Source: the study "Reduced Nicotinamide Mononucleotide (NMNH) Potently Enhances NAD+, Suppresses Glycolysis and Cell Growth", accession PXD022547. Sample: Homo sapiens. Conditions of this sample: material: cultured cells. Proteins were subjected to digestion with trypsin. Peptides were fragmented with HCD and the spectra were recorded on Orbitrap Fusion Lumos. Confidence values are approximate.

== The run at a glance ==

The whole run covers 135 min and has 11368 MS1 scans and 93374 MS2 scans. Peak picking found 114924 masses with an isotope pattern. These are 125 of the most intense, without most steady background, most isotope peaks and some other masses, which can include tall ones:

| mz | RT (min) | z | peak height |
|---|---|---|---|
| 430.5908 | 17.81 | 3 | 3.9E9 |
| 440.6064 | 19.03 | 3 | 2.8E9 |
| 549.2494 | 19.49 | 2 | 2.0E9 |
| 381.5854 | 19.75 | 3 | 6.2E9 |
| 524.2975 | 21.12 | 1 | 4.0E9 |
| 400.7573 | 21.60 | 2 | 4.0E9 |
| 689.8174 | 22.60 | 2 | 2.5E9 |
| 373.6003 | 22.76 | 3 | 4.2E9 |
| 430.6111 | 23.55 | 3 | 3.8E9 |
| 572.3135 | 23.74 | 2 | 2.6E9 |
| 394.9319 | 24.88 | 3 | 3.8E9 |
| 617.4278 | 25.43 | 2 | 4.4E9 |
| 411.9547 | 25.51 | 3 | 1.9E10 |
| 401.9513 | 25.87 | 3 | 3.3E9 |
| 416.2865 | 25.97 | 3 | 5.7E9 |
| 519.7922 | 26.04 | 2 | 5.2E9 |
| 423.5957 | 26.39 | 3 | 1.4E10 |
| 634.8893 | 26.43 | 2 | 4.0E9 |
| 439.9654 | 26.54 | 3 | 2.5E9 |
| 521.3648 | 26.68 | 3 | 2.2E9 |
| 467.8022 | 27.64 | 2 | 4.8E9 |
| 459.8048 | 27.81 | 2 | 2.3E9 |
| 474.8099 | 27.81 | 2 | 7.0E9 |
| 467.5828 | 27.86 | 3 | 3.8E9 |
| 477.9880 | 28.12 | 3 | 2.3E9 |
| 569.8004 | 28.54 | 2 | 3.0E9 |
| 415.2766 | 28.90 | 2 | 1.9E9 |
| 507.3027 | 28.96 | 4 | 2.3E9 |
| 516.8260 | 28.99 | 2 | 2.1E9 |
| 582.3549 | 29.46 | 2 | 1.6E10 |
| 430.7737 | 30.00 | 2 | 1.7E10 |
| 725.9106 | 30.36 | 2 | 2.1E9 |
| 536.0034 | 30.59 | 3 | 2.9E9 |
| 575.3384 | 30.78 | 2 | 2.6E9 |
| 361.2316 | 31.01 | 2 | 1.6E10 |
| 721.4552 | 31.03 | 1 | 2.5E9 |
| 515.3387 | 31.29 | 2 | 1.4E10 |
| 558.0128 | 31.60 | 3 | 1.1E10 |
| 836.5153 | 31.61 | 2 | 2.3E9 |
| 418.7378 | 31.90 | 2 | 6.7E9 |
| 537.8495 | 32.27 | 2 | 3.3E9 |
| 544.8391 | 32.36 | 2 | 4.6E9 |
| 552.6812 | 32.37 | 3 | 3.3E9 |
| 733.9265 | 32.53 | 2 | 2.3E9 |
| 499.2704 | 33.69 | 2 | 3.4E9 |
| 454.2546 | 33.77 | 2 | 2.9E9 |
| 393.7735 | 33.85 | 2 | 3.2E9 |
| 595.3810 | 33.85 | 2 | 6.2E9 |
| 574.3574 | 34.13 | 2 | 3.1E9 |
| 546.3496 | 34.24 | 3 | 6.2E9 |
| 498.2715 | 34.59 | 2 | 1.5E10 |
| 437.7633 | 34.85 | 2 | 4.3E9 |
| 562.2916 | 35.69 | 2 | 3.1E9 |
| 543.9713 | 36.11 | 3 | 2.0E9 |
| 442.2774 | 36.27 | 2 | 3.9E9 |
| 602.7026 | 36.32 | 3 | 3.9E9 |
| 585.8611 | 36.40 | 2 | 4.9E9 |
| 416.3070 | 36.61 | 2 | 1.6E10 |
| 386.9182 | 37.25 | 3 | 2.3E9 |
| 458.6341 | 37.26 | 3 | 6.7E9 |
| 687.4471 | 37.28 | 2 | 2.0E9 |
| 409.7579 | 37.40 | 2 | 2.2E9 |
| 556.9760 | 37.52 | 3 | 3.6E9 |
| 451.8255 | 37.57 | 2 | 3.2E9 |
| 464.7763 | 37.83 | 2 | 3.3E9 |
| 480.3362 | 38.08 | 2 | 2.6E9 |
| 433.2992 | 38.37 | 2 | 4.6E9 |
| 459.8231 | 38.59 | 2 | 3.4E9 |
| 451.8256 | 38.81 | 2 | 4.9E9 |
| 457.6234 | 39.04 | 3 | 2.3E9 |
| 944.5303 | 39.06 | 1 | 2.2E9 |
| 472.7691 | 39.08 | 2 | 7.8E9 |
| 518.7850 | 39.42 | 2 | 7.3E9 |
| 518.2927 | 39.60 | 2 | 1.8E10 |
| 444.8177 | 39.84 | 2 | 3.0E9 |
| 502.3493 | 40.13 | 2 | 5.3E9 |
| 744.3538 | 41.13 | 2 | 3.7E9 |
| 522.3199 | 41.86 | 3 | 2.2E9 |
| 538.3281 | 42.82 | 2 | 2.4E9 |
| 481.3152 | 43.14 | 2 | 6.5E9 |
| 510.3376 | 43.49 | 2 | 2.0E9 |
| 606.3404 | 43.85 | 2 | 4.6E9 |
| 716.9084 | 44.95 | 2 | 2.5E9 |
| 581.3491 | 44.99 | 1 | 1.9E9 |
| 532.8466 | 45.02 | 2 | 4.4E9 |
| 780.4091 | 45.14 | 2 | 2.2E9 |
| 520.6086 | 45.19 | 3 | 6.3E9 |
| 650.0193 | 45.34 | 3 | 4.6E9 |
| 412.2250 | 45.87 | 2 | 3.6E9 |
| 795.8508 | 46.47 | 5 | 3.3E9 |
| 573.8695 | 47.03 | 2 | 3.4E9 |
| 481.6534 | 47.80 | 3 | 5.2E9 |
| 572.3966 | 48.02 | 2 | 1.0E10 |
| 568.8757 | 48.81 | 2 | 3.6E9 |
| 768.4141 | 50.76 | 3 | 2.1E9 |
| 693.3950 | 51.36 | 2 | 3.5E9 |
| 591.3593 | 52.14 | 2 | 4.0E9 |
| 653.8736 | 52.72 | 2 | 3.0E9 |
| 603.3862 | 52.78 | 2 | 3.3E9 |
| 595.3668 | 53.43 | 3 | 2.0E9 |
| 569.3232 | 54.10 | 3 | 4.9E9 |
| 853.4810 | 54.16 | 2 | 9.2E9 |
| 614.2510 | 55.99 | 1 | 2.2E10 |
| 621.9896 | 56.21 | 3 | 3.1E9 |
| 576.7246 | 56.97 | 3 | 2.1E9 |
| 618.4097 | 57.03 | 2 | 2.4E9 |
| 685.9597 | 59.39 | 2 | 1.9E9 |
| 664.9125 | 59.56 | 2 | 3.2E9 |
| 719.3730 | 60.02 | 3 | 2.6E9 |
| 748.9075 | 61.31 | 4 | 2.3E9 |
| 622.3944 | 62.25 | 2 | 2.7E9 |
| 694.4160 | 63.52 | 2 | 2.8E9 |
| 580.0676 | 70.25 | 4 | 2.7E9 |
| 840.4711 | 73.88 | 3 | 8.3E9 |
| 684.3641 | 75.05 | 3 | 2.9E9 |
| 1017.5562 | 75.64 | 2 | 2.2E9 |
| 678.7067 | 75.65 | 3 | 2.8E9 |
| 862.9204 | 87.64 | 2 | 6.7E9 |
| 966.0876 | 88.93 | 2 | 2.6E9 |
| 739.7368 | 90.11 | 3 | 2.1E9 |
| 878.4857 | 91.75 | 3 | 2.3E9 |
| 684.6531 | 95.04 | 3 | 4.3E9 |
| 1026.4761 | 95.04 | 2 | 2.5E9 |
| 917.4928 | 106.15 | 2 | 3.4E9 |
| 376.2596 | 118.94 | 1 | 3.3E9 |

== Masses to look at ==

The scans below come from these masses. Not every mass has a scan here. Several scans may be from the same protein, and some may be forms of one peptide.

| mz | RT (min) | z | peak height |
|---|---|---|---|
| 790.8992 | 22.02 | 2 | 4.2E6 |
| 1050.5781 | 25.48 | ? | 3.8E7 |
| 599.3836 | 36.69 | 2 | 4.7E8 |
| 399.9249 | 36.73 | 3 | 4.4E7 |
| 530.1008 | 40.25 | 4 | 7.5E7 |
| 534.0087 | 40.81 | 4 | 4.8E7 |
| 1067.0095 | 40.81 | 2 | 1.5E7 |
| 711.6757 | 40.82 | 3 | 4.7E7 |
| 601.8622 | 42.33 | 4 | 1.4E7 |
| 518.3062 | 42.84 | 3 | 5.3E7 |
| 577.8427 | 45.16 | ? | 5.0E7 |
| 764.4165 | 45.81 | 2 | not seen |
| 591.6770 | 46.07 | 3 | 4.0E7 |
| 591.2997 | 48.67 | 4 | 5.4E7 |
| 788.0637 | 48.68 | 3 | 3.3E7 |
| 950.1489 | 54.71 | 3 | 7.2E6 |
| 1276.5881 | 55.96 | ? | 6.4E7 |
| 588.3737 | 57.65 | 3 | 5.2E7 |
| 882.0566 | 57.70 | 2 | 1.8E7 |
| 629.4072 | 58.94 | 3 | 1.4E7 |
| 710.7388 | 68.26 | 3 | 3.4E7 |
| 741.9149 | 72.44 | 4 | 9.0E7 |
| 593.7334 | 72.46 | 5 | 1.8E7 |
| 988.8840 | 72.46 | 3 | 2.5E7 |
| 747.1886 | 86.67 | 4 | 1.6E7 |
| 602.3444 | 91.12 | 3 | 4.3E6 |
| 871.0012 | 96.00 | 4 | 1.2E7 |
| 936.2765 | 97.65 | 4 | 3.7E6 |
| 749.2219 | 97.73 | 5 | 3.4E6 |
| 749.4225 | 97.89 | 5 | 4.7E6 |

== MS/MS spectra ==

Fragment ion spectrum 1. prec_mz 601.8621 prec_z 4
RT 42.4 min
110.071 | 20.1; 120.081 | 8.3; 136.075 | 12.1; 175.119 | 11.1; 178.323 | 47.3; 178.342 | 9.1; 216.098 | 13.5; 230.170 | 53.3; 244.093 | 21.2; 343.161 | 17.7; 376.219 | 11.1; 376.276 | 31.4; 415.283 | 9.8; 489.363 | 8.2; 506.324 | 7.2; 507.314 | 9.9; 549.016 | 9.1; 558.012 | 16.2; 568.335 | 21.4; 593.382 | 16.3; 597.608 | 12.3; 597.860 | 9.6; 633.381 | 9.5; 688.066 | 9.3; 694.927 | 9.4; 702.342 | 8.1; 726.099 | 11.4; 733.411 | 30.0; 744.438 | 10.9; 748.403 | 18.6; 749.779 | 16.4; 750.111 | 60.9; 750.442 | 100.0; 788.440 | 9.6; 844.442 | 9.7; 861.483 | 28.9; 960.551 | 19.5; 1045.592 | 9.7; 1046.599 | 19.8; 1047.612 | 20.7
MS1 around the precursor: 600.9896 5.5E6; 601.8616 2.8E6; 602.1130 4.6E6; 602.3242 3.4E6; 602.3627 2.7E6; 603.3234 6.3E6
Assignments:
ion	m/z
whole tag	230.170
y1	376.276
b3²⁺	415.283
y2	507.314
b8³⁺	558.012
prec-NH3⁴⁺	597.608
prec-NH3⁴⁺ M+1	597.860
b10³⁺	633.381
y11³⁺	688.066
y4	733.411
y9²⁺	788.440
y5-NH3	844.442
y5	861.483
Candidate sequences:
1. [+229.1629]-IK[+229.1629]EVEEK[+229.1629]QPEMK[+229.1629] (0.99)

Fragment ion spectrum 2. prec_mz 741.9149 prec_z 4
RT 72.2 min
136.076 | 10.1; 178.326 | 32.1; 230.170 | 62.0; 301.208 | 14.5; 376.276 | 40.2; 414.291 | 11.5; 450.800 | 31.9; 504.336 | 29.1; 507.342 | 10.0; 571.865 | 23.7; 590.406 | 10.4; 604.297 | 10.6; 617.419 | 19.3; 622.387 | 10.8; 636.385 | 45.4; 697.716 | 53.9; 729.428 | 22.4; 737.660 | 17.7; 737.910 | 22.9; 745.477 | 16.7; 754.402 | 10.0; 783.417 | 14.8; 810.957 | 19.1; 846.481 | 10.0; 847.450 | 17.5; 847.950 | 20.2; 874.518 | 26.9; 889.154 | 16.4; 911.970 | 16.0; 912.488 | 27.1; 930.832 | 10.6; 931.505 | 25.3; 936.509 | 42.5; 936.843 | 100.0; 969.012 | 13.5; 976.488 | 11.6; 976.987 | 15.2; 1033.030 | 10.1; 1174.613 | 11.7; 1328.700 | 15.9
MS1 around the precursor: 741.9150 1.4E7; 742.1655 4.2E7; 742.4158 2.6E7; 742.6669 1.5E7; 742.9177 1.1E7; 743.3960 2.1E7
Assignments:
ion	m/z
immonium Y	136.076
whole tag	230.170
b1	301.208
y1	376.276
b2	414.291
b4²⁺	450.800
y2	504.336
b5²⁺	507.342
b6²⁺	571.865
y3	617.419
b7²⁺	636.385
b13³⁺	697.716
b8²⁺	729.428
prec-NH3⁴⁺	737.660
prec-NH3⁴⁺ M+1	737.910
y4	745.477
y10²⁺	754.402
b15³⁺	783.417
b9²⁺	810.957
b10²⁺	846.481
y11²⁺	847.450
y11²⁺ M+1	847.950
y5	874.518
y12²⁺	911.970
y13²⁺	976.488
y13²⁺ M+1	976.987
y14²⁺	1033.030
b15²⁺	1174.613
Candidate sequences:
1. [+229.1629]-AIK[+229.1629]ELEEWYARQDEQLQK[+229.1629] (0.99)

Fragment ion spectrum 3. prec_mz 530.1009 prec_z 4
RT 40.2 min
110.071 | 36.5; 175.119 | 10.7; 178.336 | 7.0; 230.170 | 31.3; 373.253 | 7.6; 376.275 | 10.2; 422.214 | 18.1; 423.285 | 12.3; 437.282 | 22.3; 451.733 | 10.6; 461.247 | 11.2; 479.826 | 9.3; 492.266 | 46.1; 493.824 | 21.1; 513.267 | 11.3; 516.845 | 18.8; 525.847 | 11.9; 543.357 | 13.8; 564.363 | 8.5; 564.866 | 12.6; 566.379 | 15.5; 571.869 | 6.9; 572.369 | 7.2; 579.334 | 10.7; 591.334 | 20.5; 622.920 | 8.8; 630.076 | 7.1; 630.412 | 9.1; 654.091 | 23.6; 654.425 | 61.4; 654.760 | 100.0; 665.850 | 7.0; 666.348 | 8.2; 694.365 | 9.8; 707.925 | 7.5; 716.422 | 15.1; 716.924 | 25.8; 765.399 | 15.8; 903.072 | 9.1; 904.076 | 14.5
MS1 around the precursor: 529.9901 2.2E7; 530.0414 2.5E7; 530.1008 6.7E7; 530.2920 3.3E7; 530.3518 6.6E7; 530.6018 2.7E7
Assignments:
ion	m/z
whole tag	230.170
b3²⁺	373.253
y1	376.275
b4²⁺	437.282
y4-NH3²⁺	479.826
b5²⁺	493.824
y5²⁺	516.845
prec-NH3⁴⁺	525.847
b6²⁺	543.357
y6²⁺	566.379
b7²⁺	571.869
b7²⁺ M+1	572.369
y7²⁺	622.920
Candidate sequences:
1. [+229.1629]-K[+229.1629]ASQLVGIEK[+229.1629]K[+229.1629] (0.99)

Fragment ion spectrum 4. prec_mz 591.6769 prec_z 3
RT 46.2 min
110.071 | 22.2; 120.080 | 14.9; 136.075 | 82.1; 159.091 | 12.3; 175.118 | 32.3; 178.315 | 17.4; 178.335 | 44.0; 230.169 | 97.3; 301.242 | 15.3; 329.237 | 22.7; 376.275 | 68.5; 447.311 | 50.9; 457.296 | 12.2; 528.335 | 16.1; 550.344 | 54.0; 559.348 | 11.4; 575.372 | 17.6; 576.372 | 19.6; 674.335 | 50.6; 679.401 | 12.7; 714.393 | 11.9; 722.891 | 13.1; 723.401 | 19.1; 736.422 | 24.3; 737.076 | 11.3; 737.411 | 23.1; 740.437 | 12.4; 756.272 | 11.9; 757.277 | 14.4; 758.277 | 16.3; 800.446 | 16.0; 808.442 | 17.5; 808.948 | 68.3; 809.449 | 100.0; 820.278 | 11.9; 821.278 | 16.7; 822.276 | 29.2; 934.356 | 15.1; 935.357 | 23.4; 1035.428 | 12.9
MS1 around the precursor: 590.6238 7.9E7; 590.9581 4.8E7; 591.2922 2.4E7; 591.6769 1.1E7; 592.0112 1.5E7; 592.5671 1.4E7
Assignments:
ion	m/z
immonium W	159.091
y1	175.118
whole tag	230.169
a1	301.242
b1	329.237
b2	457.296
b3	528.335
b6²⁺	550.344
y5	674.335
y10-NH3²⁺	714.393
y10²⁺	722.891
Candidate sequences:
1. [+229.1629]-VQAVK[+229.1629]DWANQR (0.99)

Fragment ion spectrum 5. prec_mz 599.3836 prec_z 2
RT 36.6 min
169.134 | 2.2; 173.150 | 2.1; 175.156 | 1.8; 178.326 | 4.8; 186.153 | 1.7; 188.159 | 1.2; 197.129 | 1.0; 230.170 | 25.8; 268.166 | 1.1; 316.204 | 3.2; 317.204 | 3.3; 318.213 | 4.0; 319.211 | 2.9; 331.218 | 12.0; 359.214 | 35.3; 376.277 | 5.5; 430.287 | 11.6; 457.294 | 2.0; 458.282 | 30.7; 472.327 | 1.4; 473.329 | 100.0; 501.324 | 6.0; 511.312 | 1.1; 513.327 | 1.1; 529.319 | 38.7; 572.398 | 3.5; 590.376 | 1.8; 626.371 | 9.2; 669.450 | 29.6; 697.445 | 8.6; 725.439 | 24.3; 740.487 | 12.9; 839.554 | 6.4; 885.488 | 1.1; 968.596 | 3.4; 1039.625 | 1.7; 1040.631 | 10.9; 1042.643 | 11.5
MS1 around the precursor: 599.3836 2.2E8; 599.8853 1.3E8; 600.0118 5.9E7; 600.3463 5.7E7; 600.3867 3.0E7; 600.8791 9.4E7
Assignments:
ion	m/z
int PV-CO	169.134
int PV	197.129
whole tag	230.170
int VAP	268.166
a1	331.218
b1	359.214
y1	376.277
a2	430.287
b2	458.282
y2	473.329
a3	501.324
b3-H2O	511.312
b3	529.319
y3	572.398
prec-H2O²⁺	590.376
b4	626.371
y4	669.450
a5	697.445
b5	725.439
y5	740.487
y6	839.554
Candidate sequences:
1. [+229.1629]-EVAPVPK[+229.1629] (0.99)

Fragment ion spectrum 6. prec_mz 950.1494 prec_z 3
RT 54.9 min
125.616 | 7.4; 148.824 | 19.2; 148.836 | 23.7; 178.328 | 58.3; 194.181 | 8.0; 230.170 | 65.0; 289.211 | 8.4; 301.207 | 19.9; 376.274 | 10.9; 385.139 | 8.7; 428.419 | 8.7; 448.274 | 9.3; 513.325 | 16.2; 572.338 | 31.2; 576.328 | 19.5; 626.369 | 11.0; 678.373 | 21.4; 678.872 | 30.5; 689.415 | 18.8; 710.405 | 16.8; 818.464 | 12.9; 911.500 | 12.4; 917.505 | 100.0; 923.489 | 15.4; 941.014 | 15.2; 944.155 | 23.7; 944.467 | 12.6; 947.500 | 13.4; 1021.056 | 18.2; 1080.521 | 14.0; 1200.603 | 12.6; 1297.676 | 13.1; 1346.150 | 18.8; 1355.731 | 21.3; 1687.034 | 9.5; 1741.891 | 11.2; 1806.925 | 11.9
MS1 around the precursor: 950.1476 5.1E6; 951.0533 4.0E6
Assignments:
ion	m/z
whole tag	230.170
b1	301.207
y1	376.274
b2	448.274
y5²⁺	572.338
b3	576.328
y3	626.369
y7²⁺	678.373
y7²⁺ M+1	678.872
b4	689.415
b5	818.464
b6	947.500
y7	1355.731
Candidate sequences:
1. [+229.1629]-AFQLEEGEETEPDC[+57.0215]K[+229.1629]YSK[+229.1629] as its M+1 isotope (0.99)

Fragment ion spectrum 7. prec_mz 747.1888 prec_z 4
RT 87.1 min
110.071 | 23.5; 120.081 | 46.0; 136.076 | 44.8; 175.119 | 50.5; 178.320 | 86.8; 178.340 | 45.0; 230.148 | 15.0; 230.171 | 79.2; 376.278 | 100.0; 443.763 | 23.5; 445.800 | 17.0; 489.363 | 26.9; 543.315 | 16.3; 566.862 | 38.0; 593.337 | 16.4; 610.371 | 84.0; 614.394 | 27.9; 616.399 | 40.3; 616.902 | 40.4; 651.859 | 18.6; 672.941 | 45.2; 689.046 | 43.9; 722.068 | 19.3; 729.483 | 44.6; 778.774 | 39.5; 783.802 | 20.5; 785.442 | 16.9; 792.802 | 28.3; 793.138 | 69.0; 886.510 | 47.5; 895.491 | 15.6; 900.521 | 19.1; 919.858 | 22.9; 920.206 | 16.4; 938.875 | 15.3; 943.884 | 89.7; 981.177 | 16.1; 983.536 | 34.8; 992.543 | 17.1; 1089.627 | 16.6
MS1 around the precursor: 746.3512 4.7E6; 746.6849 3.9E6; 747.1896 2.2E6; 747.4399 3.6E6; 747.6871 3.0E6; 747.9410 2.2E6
Assignments:
ion	m/z
immonium F	120.081
immonium Y	136.076
y1	175.119
whole tag	230.171
b4²⁺	445.800
b6²⁺	566.862
y5	610.371
b7²⁺	616.399
b7²⁺ M+1	616.902
y10²⁺	651.859
b8²⁺	672.941
b9²⁺	729.483
b16³⁺	792.802
b16³⁺ M+1	793.138
y20³⁺	900.521
y8	983.536
Candidate sequences:
1. [+229.1629]-GVFK[+229.1629]LEVIIPERYPFEPPQIR (0.99)

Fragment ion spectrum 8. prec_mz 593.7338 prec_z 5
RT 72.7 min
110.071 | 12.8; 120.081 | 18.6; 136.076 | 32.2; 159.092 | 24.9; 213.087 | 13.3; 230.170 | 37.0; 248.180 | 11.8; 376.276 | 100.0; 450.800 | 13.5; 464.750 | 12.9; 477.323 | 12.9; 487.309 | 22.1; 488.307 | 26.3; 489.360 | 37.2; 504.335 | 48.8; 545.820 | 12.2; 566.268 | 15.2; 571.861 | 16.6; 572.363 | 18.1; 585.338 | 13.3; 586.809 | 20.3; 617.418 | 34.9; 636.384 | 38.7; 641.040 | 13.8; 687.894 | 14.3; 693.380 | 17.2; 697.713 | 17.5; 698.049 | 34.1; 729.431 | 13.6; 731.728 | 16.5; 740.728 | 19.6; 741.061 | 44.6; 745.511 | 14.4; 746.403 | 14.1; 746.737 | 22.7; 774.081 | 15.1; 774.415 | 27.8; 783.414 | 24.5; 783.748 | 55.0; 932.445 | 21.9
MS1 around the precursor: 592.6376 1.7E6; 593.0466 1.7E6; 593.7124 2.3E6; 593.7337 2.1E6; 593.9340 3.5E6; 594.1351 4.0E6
Same neutral mass as scan 2, at another charge and at about the same time. Shared peaks include that scan's b4²⁺, b6²⁺, b7²⁺, b13³⁺, b15³⁺, y1, y2 and y3.
Assignments:
ion	m/z
immonium Y	136.076
immonium W	159.092
whole tag	230.170
y1	376.276
b4²⁺	450.800
y2-NH3	487.309
y2	504.335
b6²⁺	571.861
b6²⁺ M+1	572.363
y3	617.418
b7²⁺	636.384
b13³⁺	697.713
b13³⁺ M+1	698.049
int K[+229.1629]ELE	729.431
b14³⁺	740.728
b14³⁺ M+1	741.061
b15³⁺	783.414
b15³⁺ M+1	783.748
Candidate sequences:
1. [+229.1629]-AIK[+229.1629]ELEEWYARQDEQLQK[+229.1629] (0.99)

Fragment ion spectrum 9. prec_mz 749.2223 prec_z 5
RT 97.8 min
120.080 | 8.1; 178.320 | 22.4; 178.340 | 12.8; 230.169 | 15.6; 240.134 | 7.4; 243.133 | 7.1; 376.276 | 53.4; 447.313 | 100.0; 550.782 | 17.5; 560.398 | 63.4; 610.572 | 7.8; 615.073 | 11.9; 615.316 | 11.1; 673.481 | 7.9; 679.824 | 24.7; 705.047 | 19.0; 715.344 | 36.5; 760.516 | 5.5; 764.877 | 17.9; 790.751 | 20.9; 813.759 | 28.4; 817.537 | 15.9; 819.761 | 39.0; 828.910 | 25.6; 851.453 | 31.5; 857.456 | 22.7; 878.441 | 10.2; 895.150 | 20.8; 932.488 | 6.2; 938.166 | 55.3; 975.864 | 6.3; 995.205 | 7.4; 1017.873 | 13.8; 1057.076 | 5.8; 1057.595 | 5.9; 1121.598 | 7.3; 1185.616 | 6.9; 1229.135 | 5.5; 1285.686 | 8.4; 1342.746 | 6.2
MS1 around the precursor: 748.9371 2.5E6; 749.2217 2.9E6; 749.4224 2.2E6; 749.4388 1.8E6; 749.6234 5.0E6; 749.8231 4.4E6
Assignments:
ion	m/z
whole tag	230.169
int LE	243.133
y1	376.276
y2	447.313
b7²⁺	550.782
y3	560.398
y4	673.481
b9²⁺	679.824
b14³⁺	705.047
b10²⁺	715.344
y5	760.516
b11²⁺	764.877
b16³⁺	790.751
y6	817.537
b17³⁺	819.761
b12²⁺	828.910
b18³⁺	857.456
b13²⁺	878.441
b19³⁺	895.150
b20³⁺	938.166
b21³⁺	975.864
b14²⁺	1057.076
b15²⁺	1121.598
b16²⁺	1185.616
b17²⁺	1229.135
b18²⁺	1285.686
Candidate sequences:
1. [+229.1629]-RDIQENDEEAVQVK[+229.1629]EQSILELGSLLAK[+229.1629] (0.99)

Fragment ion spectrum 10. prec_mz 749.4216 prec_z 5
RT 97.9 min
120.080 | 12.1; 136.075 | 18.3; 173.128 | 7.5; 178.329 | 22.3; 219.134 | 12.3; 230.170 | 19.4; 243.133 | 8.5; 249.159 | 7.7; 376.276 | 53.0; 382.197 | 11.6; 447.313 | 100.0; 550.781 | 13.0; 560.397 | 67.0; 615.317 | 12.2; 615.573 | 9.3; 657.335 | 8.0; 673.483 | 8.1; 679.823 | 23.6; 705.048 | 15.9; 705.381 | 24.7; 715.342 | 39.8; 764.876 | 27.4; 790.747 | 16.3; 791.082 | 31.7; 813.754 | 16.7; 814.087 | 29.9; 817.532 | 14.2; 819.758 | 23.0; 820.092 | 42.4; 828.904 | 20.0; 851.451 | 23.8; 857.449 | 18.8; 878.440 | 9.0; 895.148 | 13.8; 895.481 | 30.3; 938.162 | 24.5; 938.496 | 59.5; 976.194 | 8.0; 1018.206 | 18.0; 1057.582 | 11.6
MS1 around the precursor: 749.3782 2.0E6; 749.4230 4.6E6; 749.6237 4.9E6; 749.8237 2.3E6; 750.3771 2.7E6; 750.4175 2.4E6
Assignments:
ion	m/z
whole tag	230.170
int LE	243.133
y1	376.276
y2	447.313
b7²⁺	550.781
y3	560.397
y4	673.483
b9²⁺	679.823
b14³⁺	705.048
b14³⁺ M+1	705.381
b10²⁺	715.342
b11²⁺	764.876
b16³⁺	790.747
b16³⁺ M+1	791.082
y6	817.532
b17³⁺	819.758
b17³⁺ M+1	820.092
b12²⁺	828.904
b18³⁺	857.449
b13²⁺	878.440
b19³⁺	895.148
b19³⁺ M+1	895.481
b20³⁺	938.162
b20³⁺ M+1	938.496
Candidate sequences:
1. [+229.1629]-RDIQENDEEAVQVK[+229.1629]EQSILELGSLLAK[+229.1629] as its M+1 isotope (0.98)

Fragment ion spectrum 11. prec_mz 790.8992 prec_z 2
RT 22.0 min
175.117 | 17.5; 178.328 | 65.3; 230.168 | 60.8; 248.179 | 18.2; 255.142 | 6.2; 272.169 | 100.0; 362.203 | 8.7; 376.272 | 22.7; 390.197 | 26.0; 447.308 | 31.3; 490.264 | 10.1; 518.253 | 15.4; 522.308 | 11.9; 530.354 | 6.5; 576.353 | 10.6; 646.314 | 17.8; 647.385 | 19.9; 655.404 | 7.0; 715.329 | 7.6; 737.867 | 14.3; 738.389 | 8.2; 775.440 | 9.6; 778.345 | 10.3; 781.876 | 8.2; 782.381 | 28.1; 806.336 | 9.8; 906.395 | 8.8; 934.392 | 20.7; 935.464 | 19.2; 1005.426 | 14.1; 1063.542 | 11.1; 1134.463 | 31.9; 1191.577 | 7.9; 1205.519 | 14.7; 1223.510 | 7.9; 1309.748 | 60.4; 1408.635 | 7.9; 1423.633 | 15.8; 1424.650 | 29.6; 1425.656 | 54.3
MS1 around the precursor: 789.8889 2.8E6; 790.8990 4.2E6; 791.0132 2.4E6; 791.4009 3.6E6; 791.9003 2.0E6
Assignments:
ion	m/z
whole tag	230.168
a1	362.203
y1	376.272
b1	390.197
y2	447.308
a2	490.264
b2	518.253
y3	576.353
b3	646.314
y4	647.385
y5	775.440
a4	778.345
prec-H2O²⁺	781.876
prec-NH3²⁺	782.381
b4	806.336
b5	934.392
y6	935.464
b6	1005.426
y7	1063.542
b7	1134.463
y8	1191.577
b8	1205.519
Candidate sequences:
1. [+229.1629]-C[+57.0215]QQC[+57.0215]QAEAK[+229.1629] (0.99)

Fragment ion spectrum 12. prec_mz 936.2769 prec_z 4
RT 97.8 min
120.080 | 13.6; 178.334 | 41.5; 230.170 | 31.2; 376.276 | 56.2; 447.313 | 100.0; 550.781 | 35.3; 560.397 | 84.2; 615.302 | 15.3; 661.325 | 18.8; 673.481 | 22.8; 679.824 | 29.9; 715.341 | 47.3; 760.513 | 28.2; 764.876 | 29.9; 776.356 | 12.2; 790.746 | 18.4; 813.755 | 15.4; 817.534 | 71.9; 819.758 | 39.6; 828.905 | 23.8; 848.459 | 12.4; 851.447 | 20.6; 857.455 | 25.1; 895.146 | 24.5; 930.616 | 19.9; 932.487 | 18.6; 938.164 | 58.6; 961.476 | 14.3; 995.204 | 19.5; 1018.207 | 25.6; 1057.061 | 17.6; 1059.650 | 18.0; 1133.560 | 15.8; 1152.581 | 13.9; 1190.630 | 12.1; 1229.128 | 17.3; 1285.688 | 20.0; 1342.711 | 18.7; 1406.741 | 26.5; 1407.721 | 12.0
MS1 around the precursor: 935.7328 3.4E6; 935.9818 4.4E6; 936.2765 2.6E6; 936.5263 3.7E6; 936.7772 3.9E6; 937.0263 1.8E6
Same neutral mass as scan 9, in a different charge state and at about the same time. Shared peaks include that scan's b19³⁺, b20³⁺, y1, y2, y3, y4, y5 and y6.
Assignments:
ion	m/z
whole tag	230.170
y1	376.276
y2	447.313
b7²⁺	550.781
y3	560.397
b8²⁺	615.302
y4	673.481
b9²⁺	679.824
b10²⁺	715.341
y5	760.513
b11²⁺	764.876
b16³⁺	790.746
y6	817.534
b17³⁺	819.758
b12²⁺	828.905
b18³⁺	857.455
b19³⁺	895.146
y7	930.616
b20³⁺	938.164
b14²⁺	1057.061
b17²⁺	1229.128
b18²⁺	1285.688
b20²⁺	1406.741
Candidate sequences:
1. [+229.1629]-RDIQENDEEAVQVK[+229.1629]EQSILELGSLLAK[+229.1629] (0.99)

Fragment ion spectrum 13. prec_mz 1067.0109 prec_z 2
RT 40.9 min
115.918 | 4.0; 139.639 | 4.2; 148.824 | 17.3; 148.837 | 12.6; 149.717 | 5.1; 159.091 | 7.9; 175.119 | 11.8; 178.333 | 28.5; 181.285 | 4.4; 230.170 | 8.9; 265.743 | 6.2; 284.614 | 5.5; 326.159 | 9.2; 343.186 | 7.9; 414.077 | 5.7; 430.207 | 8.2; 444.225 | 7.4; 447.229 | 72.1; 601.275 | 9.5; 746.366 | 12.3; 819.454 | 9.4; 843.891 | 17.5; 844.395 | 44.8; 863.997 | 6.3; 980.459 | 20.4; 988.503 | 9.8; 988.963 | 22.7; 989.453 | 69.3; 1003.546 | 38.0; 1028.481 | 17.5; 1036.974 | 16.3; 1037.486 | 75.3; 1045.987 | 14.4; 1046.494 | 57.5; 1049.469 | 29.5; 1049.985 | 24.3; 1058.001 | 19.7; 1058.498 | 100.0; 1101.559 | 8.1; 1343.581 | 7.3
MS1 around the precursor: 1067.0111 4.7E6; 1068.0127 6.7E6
Assignments:
ion	m/z
immonium W	159.091
y1	175.119
b2-NH3	326.159
b2	343.186
y4-NH3	430.207
y4	447.229
b4	601.275
y7	746.366
b13²⁺	843.891
y9	988.503
prec-H2O²⁺	1058.001
prec-NH3²⁺	1058.498
Candidate sequences:
1. WREEQMERLEALDANSR (0.90)

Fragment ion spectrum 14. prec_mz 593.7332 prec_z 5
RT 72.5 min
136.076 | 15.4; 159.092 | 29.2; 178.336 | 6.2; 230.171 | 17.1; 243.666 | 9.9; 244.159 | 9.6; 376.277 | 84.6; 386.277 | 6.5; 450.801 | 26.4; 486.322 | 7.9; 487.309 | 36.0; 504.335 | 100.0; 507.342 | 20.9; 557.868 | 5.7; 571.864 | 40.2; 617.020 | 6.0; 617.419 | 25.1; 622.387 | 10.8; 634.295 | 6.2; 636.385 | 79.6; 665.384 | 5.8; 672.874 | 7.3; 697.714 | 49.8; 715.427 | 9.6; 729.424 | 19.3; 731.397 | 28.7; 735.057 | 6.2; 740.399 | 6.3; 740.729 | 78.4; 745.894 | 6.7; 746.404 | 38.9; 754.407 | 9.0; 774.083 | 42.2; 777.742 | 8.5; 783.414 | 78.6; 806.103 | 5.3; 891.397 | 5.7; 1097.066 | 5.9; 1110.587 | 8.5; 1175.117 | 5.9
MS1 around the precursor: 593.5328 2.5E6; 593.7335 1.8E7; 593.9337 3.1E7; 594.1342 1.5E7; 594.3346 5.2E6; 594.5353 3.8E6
The same neutral mass as scan 2, in a different charge state and at about the same time. Shared peaks include that scan's b7²⁺, b8²⁺, b13³⁺, b15³⁺, y1, y2, y3 and y10²⁺.
Assignments:
ion	m/z
immonium Y	136.076
immonium W	159.092
whole tag	230.171
y2-NH3²⁺	244.159
y1	376.277
b3²⁺	386.277
b4²⁺	450.801
y2-H2O	486.322
y2-NH3	487.309
y2	504.335
b5²⁺	507.342
b6²⁺	571.864
y3	617.419
b7²⁺	636.385
y9²⁺	672.874
b13³⁺	697.714
b8²⁺	729.424
b14³⁺	740.729
y10-NH3²⁺	745.894
y10²⁺	754.407
b15³⁺	783.414
b14²⁺	1110.587
Candidate sequences:
1. [+229.1629]-AIK[+229.1629]ELEEWYARQDEQLQK[+229.1629] (0.99)

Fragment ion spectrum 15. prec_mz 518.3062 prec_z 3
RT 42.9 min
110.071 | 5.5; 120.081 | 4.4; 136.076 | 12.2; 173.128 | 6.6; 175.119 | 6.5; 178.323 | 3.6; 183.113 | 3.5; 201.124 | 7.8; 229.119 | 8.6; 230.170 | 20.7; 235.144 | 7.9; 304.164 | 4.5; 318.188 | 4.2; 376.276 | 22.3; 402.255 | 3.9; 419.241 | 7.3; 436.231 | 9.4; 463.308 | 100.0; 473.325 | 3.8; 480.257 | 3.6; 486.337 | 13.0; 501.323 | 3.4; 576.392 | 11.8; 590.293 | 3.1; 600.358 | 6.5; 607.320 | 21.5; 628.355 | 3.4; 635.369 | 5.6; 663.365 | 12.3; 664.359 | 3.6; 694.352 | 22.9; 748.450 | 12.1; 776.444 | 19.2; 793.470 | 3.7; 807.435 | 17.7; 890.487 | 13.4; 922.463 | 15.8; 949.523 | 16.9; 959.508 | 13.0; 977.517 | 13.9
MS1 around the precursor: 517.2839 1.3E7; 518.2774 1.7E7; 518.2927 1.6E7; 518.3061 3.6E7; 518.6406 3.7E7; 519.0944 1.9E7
Assignments:
ion	m/z
immonium F	120.081
immonium Y	136.076
int SI-CO	173.128
int SI-H2O	183.113
int SI	201.124
whole tag	230.170
a2	235.144
y1	376.276
b3	419.241
y2	463.308
b8-H2O²⁺	480.257
y3	576.392
a5	635.369
b5	663.365
a6	748.450
b6	776.444
b7	890.487
a8	949.523
b8-H2O	959.508
b8	977.517
Candidate sequences:
1. YVRPFLNSISK[+229.1629] (0.99)

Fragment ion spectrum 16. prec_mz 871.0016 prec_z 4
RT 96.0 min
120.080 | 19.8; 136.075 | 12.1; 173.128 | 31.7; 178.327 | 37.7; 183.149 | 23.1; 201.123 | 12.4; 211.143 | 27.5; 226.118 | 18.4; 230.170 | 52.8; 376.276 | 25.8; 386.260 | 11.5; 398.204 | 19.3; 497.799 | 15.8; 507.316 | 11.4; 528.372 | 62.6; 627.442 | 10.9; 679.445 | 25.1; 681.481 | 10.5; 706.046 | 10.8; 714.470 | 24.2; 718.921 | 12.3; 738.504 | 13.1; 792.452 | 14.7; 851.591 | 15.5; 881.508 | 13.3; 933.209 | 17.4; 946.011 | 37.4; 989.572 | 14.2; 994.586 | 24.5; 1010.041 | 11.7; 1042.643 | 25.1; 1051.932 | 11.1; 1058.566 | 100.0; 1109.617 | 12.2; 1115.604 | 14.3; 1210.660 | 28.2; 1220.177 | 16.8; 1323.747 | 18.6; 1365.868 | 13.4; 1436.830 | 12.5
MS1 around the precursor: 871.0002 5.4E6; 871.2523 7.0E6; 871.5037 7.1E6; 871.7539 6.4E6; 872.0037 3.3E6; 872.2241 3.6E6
Assignments:
ion	m/z
immonium F	120.080
immonium Y	136.075
a2	173.128
int PI-CO	183.149
b2	201.123
int PI	211.143
int PQ	226.118
whole tag	230.170
b4-H2O	398.204
y6²⁺	497.799
int GLK[+229.1629]	528.372
int VGLK[+229.1629]	627.442
y3	679.445
int LK[+229.1629]PI	681.481
y16³⁺	706.046
y10²⁺	718.921
y11²⁺	792.452
y5	881.508
y14²⁺	946.011
y22³⁺	989.572
y6	994.586
y15²⁺	1010.041
b8	1042.643
y16²⁺	1058.566
y7	1109.617
y8	1210.660
y19²⁺	1220.177
y9	1323.747
b11	1365.868
y10	1436.830
Candidate sequences:
1. SLQSVGLK[+229.1629]PIIPQGSYFLITDISDFK[+229.1629]R (0.99)

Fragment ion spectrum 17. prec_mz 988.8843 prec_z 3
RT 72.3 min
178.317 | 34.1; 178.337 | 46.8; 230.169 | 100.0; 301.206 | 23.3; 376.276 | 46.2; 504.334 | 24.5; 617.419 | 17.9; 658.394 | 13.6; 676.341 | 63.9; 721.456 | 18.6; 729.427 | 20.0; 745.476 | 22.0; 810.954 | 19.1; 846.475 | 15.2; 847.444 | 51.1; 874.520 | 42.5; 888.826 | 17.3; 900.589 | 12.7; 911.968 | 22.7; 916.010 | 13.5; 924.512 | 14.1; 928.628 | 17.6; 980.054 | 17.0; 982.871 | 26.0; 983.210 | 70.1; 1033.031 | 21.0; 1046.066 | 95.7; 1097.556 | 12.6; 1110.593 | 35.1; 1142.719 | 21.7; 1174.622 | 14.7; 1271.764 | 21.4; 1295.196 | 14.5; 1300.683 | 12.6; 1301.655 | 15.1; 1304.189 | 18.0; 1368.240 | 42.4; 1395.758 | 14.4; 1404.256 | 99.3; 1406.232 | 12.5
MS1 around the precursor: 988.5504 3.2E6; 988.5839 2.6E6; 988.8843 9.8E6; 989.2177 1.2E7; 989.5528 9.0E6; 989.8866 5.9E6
Same neutral mass as scan 2, at another charge and at about the same time. Recurring here: that scan's y1, y2, y3, y4, y5, y11²⁺, y12²⁺ and y14²⁺.
Assignments:
ion	m/z
whole tag	230.169
b1	301.206
y1	376.276
y2	504.334
y3	617.419
b8²⁺	729.427
y4	745.476
b9²⁺	810.954
b10²⁺	846.475
y11²⁺	847.444
y5	874.520
b4	900.589
y12²⁺	911.968
b11-NH3²⁺	916.010
prec-H2O³⁺	982.871
prec-NH3³⁺	983.210
y14²⁺	1033.031
b13²⁺	1046.066
y15²⁺	1097.556
b14²⁺	1110.593
b6	1142.719
b15²⁺	1174.622
b7	1271.764
b17²⁺	1295.196
Candidate sequences:
1. [+229.1629]-AIK[+229.1629]ELEEWYARQDEQLQK[+229.1629] (0.99)

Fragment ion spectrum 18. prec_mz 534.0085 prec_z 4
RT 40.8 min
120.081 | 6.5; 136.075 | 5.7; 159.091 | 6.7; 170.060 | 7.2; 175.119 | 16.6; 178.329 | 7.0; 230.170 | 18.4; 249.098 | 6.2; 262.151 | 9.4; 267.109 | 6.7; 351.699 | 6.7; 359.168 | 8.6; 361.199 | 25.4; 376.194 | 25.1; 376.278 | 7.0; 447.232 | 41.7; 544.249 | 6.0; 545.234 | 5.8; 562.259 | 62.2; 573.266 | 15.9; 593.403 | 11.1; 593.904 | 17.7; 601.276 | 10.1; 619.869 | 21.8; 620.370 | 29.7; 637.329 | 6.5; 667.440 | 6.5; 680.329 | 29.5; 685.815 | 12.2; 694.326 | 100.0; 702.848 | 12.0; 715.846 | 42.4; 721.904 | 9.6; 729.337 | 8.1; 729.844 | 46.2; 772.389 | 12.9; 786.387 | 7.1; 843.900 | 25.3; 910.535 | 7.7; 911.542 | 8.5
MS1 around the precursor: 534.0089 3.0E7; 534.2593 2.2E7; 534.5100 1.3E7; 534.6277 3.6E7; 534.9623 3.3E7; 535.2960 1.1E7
The same neutral mass as scan 13, in a different charge state and at about the same time. The peaks in common include scan 13's b4, b13²⁺, y1 and y4.
Assignments:
ion	m/z
immonium W	159.091
y1	175.119
y2	262.151
y3-NH3	359.168
y3	376.194
y4	447.232
y5-H2O	544.249
y5-NH3	545.234
y5	562.259
b8²⁺	573.266
b4	601.276
y11²⁺	637.329
b10-NH3²⁺	685.815
b10²⁺	694.326
y12²⁺	702.848
b5	729.337
b11²⁺	729.844
b12²⁺	786.387
b13²⁺	843.900
Candidate sequences:
1. WREEQMERLEALDANSR (0.99)

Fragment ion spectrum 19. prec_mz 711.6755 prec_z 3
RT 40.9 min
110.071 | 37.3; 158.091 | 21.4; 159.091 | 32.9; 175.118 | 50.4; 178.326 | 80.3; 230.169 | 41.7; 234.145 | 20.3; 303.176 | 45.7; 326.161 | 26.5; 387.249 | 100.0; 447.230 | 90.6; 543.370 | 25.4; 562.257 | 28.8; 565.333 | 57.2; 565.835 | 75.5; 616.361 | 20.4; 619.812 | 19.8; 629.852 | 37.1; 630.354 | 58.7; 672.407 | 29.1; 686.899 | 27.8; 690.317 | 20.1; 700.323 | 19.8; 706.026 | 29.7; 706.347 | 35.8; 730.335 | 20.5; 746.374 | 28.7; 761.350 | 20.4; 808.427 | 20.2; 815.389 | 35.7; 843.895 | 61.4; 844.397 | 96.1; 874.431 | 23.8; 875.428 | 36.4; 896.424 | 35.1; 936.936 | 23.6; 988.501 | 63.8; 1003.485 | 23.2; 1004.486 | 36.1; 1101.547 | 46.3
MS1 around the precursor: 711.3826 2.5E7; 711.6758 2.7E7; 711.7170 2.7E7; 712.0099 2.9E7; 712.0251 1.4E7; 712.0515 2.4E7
The same neutral mass as scan 18, at another charge and at about the same time. The peaks in common include scan 18's b13²⁺, y1, y4 and y5.
Assignments:
ion	m/z
y1-NH3	158.091
immonium W	159.091
y1	175.118
b2-NH3	326.161
y4	447.230
y5	562.257
y7	746.374
b13²⁺	843.895
b13²⁺ M+1	844.397
y8	875.428
y9	988.501
Candidate sequences:
1. WREEQMERLEALDANSR (0.90)

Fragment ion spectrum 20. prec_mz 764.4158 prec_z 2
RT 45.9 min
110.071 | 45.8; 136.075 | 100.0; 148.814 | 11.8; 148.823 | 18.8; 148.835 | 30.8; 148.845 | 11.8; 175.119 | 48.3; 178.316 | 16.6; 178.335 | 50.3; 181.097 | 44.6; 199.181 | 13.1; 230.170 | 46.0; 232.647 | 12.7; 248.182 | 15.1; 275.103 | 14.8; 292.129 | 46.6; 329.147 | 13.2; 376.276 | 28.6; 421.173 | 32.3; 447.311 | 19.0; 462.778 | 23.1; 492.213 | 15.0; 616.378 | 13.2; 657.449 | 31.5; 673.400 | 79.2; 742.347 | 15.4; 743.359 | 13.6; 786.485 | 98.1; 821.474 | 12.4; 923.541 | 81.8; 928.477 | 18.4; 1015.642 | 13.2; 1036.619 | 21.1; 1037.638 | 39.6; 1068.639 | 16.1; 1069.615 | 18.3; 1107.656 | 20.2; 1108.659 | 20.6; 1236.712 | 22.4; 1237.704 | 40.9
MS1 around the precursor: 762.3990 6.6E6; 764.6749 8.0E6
Assignments:
ion	m/z
immonium H	110.071
immonium Y	136.075
y1	175.119
b2-NH3	275.103
b2	292.129
int QEA	329.147
b3	421.173
b4	492.213
y5	616.378
y6	673.400
b6	742.347
y7	786.485
y8	923.541
y9	1036.619
y10	1107.656
y10 M+1	1108.659
y11	1236.712
Candidate sequences:
1. YQEALHLGSQLLR (0.99)

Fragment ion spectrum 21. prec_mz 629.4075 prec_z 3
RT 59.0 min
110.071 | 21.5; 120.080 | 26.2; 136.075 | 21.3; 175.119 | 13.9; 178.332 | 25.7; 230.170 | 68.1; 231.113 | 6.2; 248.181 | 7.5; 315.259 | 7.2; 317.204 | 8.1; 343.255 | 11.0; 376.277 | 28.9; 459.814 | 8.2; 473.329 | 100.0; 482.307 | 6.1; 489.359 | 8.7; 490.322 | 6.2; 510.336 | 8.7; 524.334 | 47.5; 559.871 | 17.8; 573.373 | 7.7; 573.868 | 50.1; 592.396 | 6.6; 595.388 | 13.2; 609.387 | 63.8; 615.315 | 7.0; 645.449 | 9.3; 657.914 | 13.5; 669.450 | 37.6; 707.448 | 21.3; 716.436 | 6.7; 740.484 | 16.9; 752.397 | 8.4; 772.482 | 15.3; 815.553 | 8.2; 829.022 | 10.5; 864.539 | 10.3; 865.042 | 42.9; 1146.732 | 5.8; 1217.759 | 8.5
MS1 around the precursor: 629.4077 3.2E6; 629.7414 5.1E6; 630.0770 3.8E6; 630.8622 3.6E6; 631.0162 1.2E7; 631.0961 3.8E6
Compared with scan 5, the neutral mass is about 688.45 Da heavier. Recurring here: that scan's y1, y2, y4 and y5. Shifted by that mass: scan 5's b2 to 1146.732 (b6 here), b3 to 1217.759 (b7 here).
Assignments:
ion	m/z
immonium F	120.080
whole tag	230.170
a1	315.259
b1	343.255
y1	376.277
b4²⁺	459.814
y2	473.329
b2	490.322
b5²⁺	524.334
b6²⁺	573.868
b7²⁺	609.387
b8²⁺	657.914
y4	669.450
b9²⁺	707.448
y5	740.484
y10²⁺	772.482
b6	1146.732
b7	1217.759
Candidate sequences:
1. [+229.1629]-LFAK[+229.1629]EVAPVPK[+229.1629] (0.99)

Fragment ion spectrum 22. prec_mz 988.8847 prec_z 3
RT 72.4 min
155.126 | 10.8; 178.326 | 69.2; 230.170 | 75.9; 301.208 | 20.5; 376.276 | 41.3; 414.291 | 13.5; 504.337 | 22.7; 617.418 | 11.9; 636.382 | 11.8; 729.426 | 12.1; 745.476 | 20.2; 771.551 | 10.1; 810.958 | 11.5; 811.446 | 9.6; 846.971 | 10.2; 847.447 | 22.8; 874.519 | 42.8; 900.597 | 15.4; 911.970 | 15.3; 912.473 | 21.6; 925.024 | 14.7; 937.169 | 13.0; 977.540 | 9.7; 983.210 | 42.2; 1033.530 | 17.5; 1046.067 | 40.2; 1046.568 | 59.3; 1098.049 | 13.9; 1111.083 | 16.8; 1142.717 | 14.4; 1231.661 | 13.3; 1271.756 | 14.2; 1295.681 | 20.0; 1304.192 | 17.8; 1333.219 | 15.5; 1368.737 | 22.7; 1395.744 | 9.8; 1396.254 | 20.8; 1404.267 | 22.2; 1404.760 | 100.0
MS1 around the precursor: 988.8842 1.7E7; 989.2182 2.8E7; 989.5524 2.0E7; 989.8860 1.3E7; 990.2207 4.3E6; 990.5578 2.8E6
The same neutral mass as scan 8, at another charge and at about the same time. The peaks in common include that scan's b7²⁺, y1, y2 and y3.
Assignments:
ion	m/z
whole tag	230.170
b1	301.208
y1	376.276
b2	414.291
y2	504.337
y3	617.418
b7²⁺	636.382
b8²⁺	729.426
y4	745.476
b3	771.551
b9²⁺	810.958
y11²⁺	847.447
y5	874.519
b4	900.597
y12²⁺	911.970
y12²⁺ M+1	912.473
prec-NH3³⁺	983.210
b13²⁺	1046.067
b13²⁺ M+1	1046.568
b6	1142.717
b7	1271.756
Candidate sequences:
1. [+229.1629]-AIK[+229.1629]ELEEWYARQDEQLQK[+229.1629] (0.99)

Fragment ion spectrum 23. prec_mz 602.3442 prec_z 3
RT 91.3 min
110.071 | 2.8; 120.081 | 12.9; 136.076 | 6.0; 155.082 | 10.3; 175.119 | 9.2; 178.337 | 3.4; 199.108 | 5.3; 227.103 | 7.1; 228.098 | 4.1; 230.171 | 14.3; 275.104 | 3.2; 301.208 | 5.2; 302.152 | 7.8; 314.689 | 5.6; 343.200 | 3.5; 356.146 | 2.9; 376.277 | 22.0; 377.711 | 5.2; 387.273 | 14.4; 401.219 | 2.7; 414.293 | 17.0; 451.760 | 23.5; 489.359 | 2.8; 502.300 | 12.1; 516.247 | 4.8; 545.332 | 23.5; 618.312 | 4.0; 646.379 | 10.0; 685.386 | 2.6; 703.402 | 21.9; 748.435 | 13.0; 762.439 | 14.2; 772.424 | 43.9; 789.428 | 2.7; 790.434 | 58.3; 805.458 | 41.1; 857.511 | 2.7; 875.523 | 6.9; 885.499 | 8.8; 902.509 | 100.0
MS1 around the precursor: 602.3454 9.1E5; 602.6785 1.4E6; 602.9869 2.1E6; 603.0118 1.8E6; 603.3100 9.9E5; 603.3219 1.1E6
Assignments:
ion	m/z
immonium F	120.081
int PG	155.082
y1	175.119
whole tag	230.171
b1	301.208
int PGF	302.152
y3	387.273
int PGFV	401.219
b2	414.293
y8²⁺	451.760
y4	502.300
int PGFVD	516.247
b3	545.332
b4	646.379
b5-H2O	685.386
b5	703.402
y6	748.435
a6	762.439
b6-H2O	772.424
b6	790.434
y7	805.458
y8	902.509
Candidate sequences:
1. [+229.1629]-ALMTGSLPGFVDVIR (0.99)

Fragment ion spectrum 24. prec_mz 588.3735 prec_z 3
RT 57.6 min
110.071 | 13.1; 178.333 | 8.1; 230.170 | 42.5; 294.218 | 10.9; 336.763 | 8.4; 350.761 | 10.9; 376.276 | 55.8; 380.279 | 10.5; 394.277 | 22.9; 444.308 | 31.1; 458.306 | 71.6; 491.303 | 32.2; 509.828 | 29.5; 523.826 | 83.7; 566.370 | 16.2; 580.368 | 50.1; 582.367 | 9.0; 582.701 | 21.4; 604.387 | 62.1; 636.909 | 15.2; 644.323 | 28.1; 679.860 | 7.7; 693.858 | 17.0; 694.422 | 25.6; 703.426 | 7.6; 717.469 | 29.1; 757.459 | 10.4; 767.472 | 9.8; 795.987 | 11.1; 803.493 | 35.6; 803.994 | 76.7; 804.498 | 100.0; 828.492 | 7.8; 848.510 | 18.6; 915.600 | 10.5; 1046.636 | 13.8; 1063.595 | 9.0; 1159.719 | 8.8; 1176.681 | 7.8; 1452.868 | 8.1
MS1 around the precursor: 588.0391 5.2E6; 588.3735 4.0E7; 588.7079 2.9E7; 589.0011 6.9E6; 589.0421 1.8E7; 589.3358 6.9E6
Assignments:
ion	m/z
whole tag	230.170
b1²⁺	294.218
b2²⁺	350.761
y1	376.276
b3²⁺	394.277
b4²⁺	458.306
y2	491.303
b5²⁺	523.826
b6²⁺	580.368
prec-H2O³⁺	582.367
prec-NH3³⁺	582.701
y3	604.387
b7²⁺	636.909
b8²⁺	694.422
y4	717.469
y5	848.510
b4	915.600
b5	1046.636
y7	1063.595
b6	1159.719
y8	1176.681
Candidate sequences:
1. [+229.1629]-K[+229.1629]LSQMILDK[+229.1629] (0.99)

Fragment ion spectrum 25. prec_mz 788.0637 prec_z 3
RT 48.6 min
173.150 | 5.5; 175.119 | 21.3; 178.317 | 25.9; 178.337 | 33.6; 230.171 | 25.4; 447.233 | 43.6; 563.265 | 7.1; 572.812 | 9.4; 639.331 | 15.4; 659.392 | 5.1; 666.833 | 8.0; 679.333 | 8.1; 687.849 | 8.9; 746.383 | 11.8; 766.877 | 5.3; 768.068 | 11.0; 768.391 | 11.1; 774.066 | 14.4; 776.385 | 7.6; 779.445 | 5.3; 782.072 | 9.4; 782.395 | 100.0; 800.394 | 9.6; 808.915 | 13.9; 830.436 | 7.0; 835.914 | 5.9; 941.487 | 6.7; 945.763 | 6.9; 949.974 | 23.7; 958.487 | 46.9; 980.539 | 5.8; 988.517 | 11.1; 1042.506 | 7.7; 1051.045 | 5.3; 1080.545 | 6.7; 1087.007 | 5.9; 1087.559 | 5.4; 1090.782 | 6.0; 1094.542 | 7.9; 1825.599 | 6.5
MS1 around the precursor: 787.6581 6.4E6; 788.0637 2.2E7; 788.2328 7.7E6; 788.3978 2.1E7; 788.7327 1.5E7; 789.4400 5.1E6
Against scan 13, the neutral mass is about 229.16 Da heavier. Recurring here: that scan's y1, y4, y7 and y9. Shifted by that mass: that scan's b4 to 830.436.
Assignments:
ion	m/z
y1	175.119
whole tag	230.171
y4	447.233
y10²⁺	572.812
b8-NH3²⁺	679.333
b8²⁺	687.849
y7	746.383
y13²⁺	766.877
prec-H2O³⁺	782.072
prec-NH3³⁺	782.395
b10-NH3²⁺	800.394
b10²⁺	808.915
b4	830.436
b11-NH3²⁺	835.914
b5-NH3	941.487
b13-NH3²⁺	949.974
b5	958.487
y9	988.517
b15-NH3²⁺	1042.506
b15²⁺	1051.045
b16²⁺	1094.542
Candidate sequences:
1. [+229.1629]-WREEQMERLEALDANSR (0.90)

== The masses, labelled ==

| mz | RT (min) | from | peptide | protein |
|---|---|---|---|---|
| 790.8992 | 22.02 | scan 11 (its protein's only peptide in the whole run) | [+229.1629]-C[+57.0215]QQC[+57.0215]QAEAK[+229.1629] | PML (rests on one peptide) |
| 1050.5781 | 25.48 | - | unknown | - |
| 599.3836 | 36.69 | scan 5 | [+229.1629]-EVAPVPK[+229.1629] | QPRT |
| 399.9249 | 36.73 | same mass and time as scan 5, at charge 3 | [+229.1629]-EVAPVPK[+229.1629] | QPRT |
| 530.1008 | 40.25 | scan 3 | [+229.1629]-K[+229.1629]ASQLVGIEK[+229.1629]K[+229.1629] | UBE2T |
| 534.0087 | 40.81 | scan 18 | WREEQMERLEALDANSR | CLTA |
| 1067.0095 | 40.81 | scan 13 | WREEQMERLEALDANSR | CLTA |
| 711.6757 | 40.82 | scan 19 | WREEQMERLEALDANSR | CLTA |
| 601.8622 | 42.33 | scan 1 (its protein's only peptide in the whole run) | [+229.1629]-IK[+229.1629]EVEEK[+229.1629]QPEMK[+229.1629] | PRR12 (rests on one peptide) |
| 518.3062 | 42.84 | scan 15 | YVRPFLNSISK[+229.1629] | PSMD11 |
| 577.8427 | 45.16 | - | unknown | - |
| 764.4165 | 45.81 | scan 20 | YQEALHLGSQLLR | PSMD11 |
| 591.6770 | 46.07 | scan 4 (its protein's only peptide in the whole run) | [+229.1629]-VQAVK[+229.1629]DWANQR | COIL (rests on one peptide) |
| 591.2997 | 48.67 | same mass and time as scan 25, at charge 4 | [+229.1629]-WREEQMERLEALDANSR | CLTA |
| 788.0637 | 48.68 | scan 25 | [+229.1629]-WREEQMERLEALDANSR | CLTA |
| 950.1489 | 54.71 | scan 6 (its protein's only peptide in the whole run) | [+229.1629]-AFQLEEGEETEPDC[+57.0215]K[+229.1629]YSK[+229.1629] as its M+1 isotope | COIL (rests on one peptide) |
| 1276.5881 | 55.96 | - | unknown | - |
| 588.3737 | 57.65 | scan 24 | [+229.1629]-K[+229.1629]LSQMILDK[+229.1629] | PSMD11 |
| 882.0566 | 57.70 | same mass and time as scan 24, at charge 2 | [+229.1629]-K[+229.1629]LSQMILDK[+229.1629] | PSMD11 |
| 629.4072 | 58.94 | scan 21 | [+229.1629]-LFAK[+229.1629]EVAPVPK[+229.1629] | QPRT |
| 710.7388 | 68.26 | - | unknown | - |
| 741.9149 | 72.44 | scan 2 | [+229.1629]-AIK[+229.1629]ELEEWYARQDEQLQK[+229.1629] | CLTA |
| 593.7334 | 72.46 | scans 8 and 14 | [+229.1629]-AIK[+229.1629]ELEEWYARQDEQLQK[+229.1629] | CLTA |
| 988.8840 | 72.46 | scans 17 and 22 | [+229.1629]-AIK[+229.1629]ELEEWYARQDEQLQK[+229.1629] | CLTA |
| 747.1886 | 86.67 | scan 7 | [+229.1629]-GVFK[+229.1629]LEVIIPERYPFEPPQIR | UBE2T |
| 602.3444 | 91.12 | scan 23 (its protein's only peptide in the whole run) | [+229.1629]-ALMTGSLPGFVDVIR | PIGG (rests on one peptide) |
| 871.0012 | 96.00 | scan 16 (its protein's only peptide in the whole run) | SLQSVGLK[+229.1629]PIIPQGSYFLITDISDFK[+229.1629]R | KYAT1 (rests on one peptide) |
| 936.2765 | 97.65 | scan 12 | [+229.1629]-RDIQENDEEAVQVK[+229.1629]EQSILELGSLLAK[+229.1629] | PSMD11 |
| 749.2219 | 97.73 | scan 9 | [+229.1629]-RDIQENDEEAVQVK[+229.1629]EQSILELGSLLAK[+229.1629] | PSMD11 |
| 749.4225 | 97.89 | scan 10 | [+229.1629]-RDIQENDEEAVQVK[+229.1629]EQSILELGSLLAK[+229.1629] as its M+1 isotope | PSMD11 |

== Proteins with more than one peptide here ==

- Scans 2, 8, 13, 14, 17, 18, 19, 22 and 25: 2 peptides of Clathrin light chain A (CLTA, P09496). These scans cover residues 113-129 and 139-156 of its 248 residues.
- Scans 3 and 7: 2 peptides of Ubiquitin-conjugating enzyme E2 T (UBE2T, Q9NPD8). These scans cover residues 49-69 and 182-192 of its 197 residues.
- Scans 4 and 6: 2 peptides of Coilin (COIL, P38432). These scans cover residues 113-130 and 205-215 of its 576 residues.
- Scans 5 and 21: 2 peptides of Nicotinate-nucleotide pyrophosphorylase [carboxylating] (QPRT, Q15274). These scans cover residues 285-295 of its 297 residues.
- Scans 9, 10, 12, 15, 20 and 24: 4 peptides of 26S proteasome non-ATPase regulatory subunit 11 (PSMD11, O00231). These scans cover residues 33-59, 72-82, 143-155 and 364-372 of its 422 residues.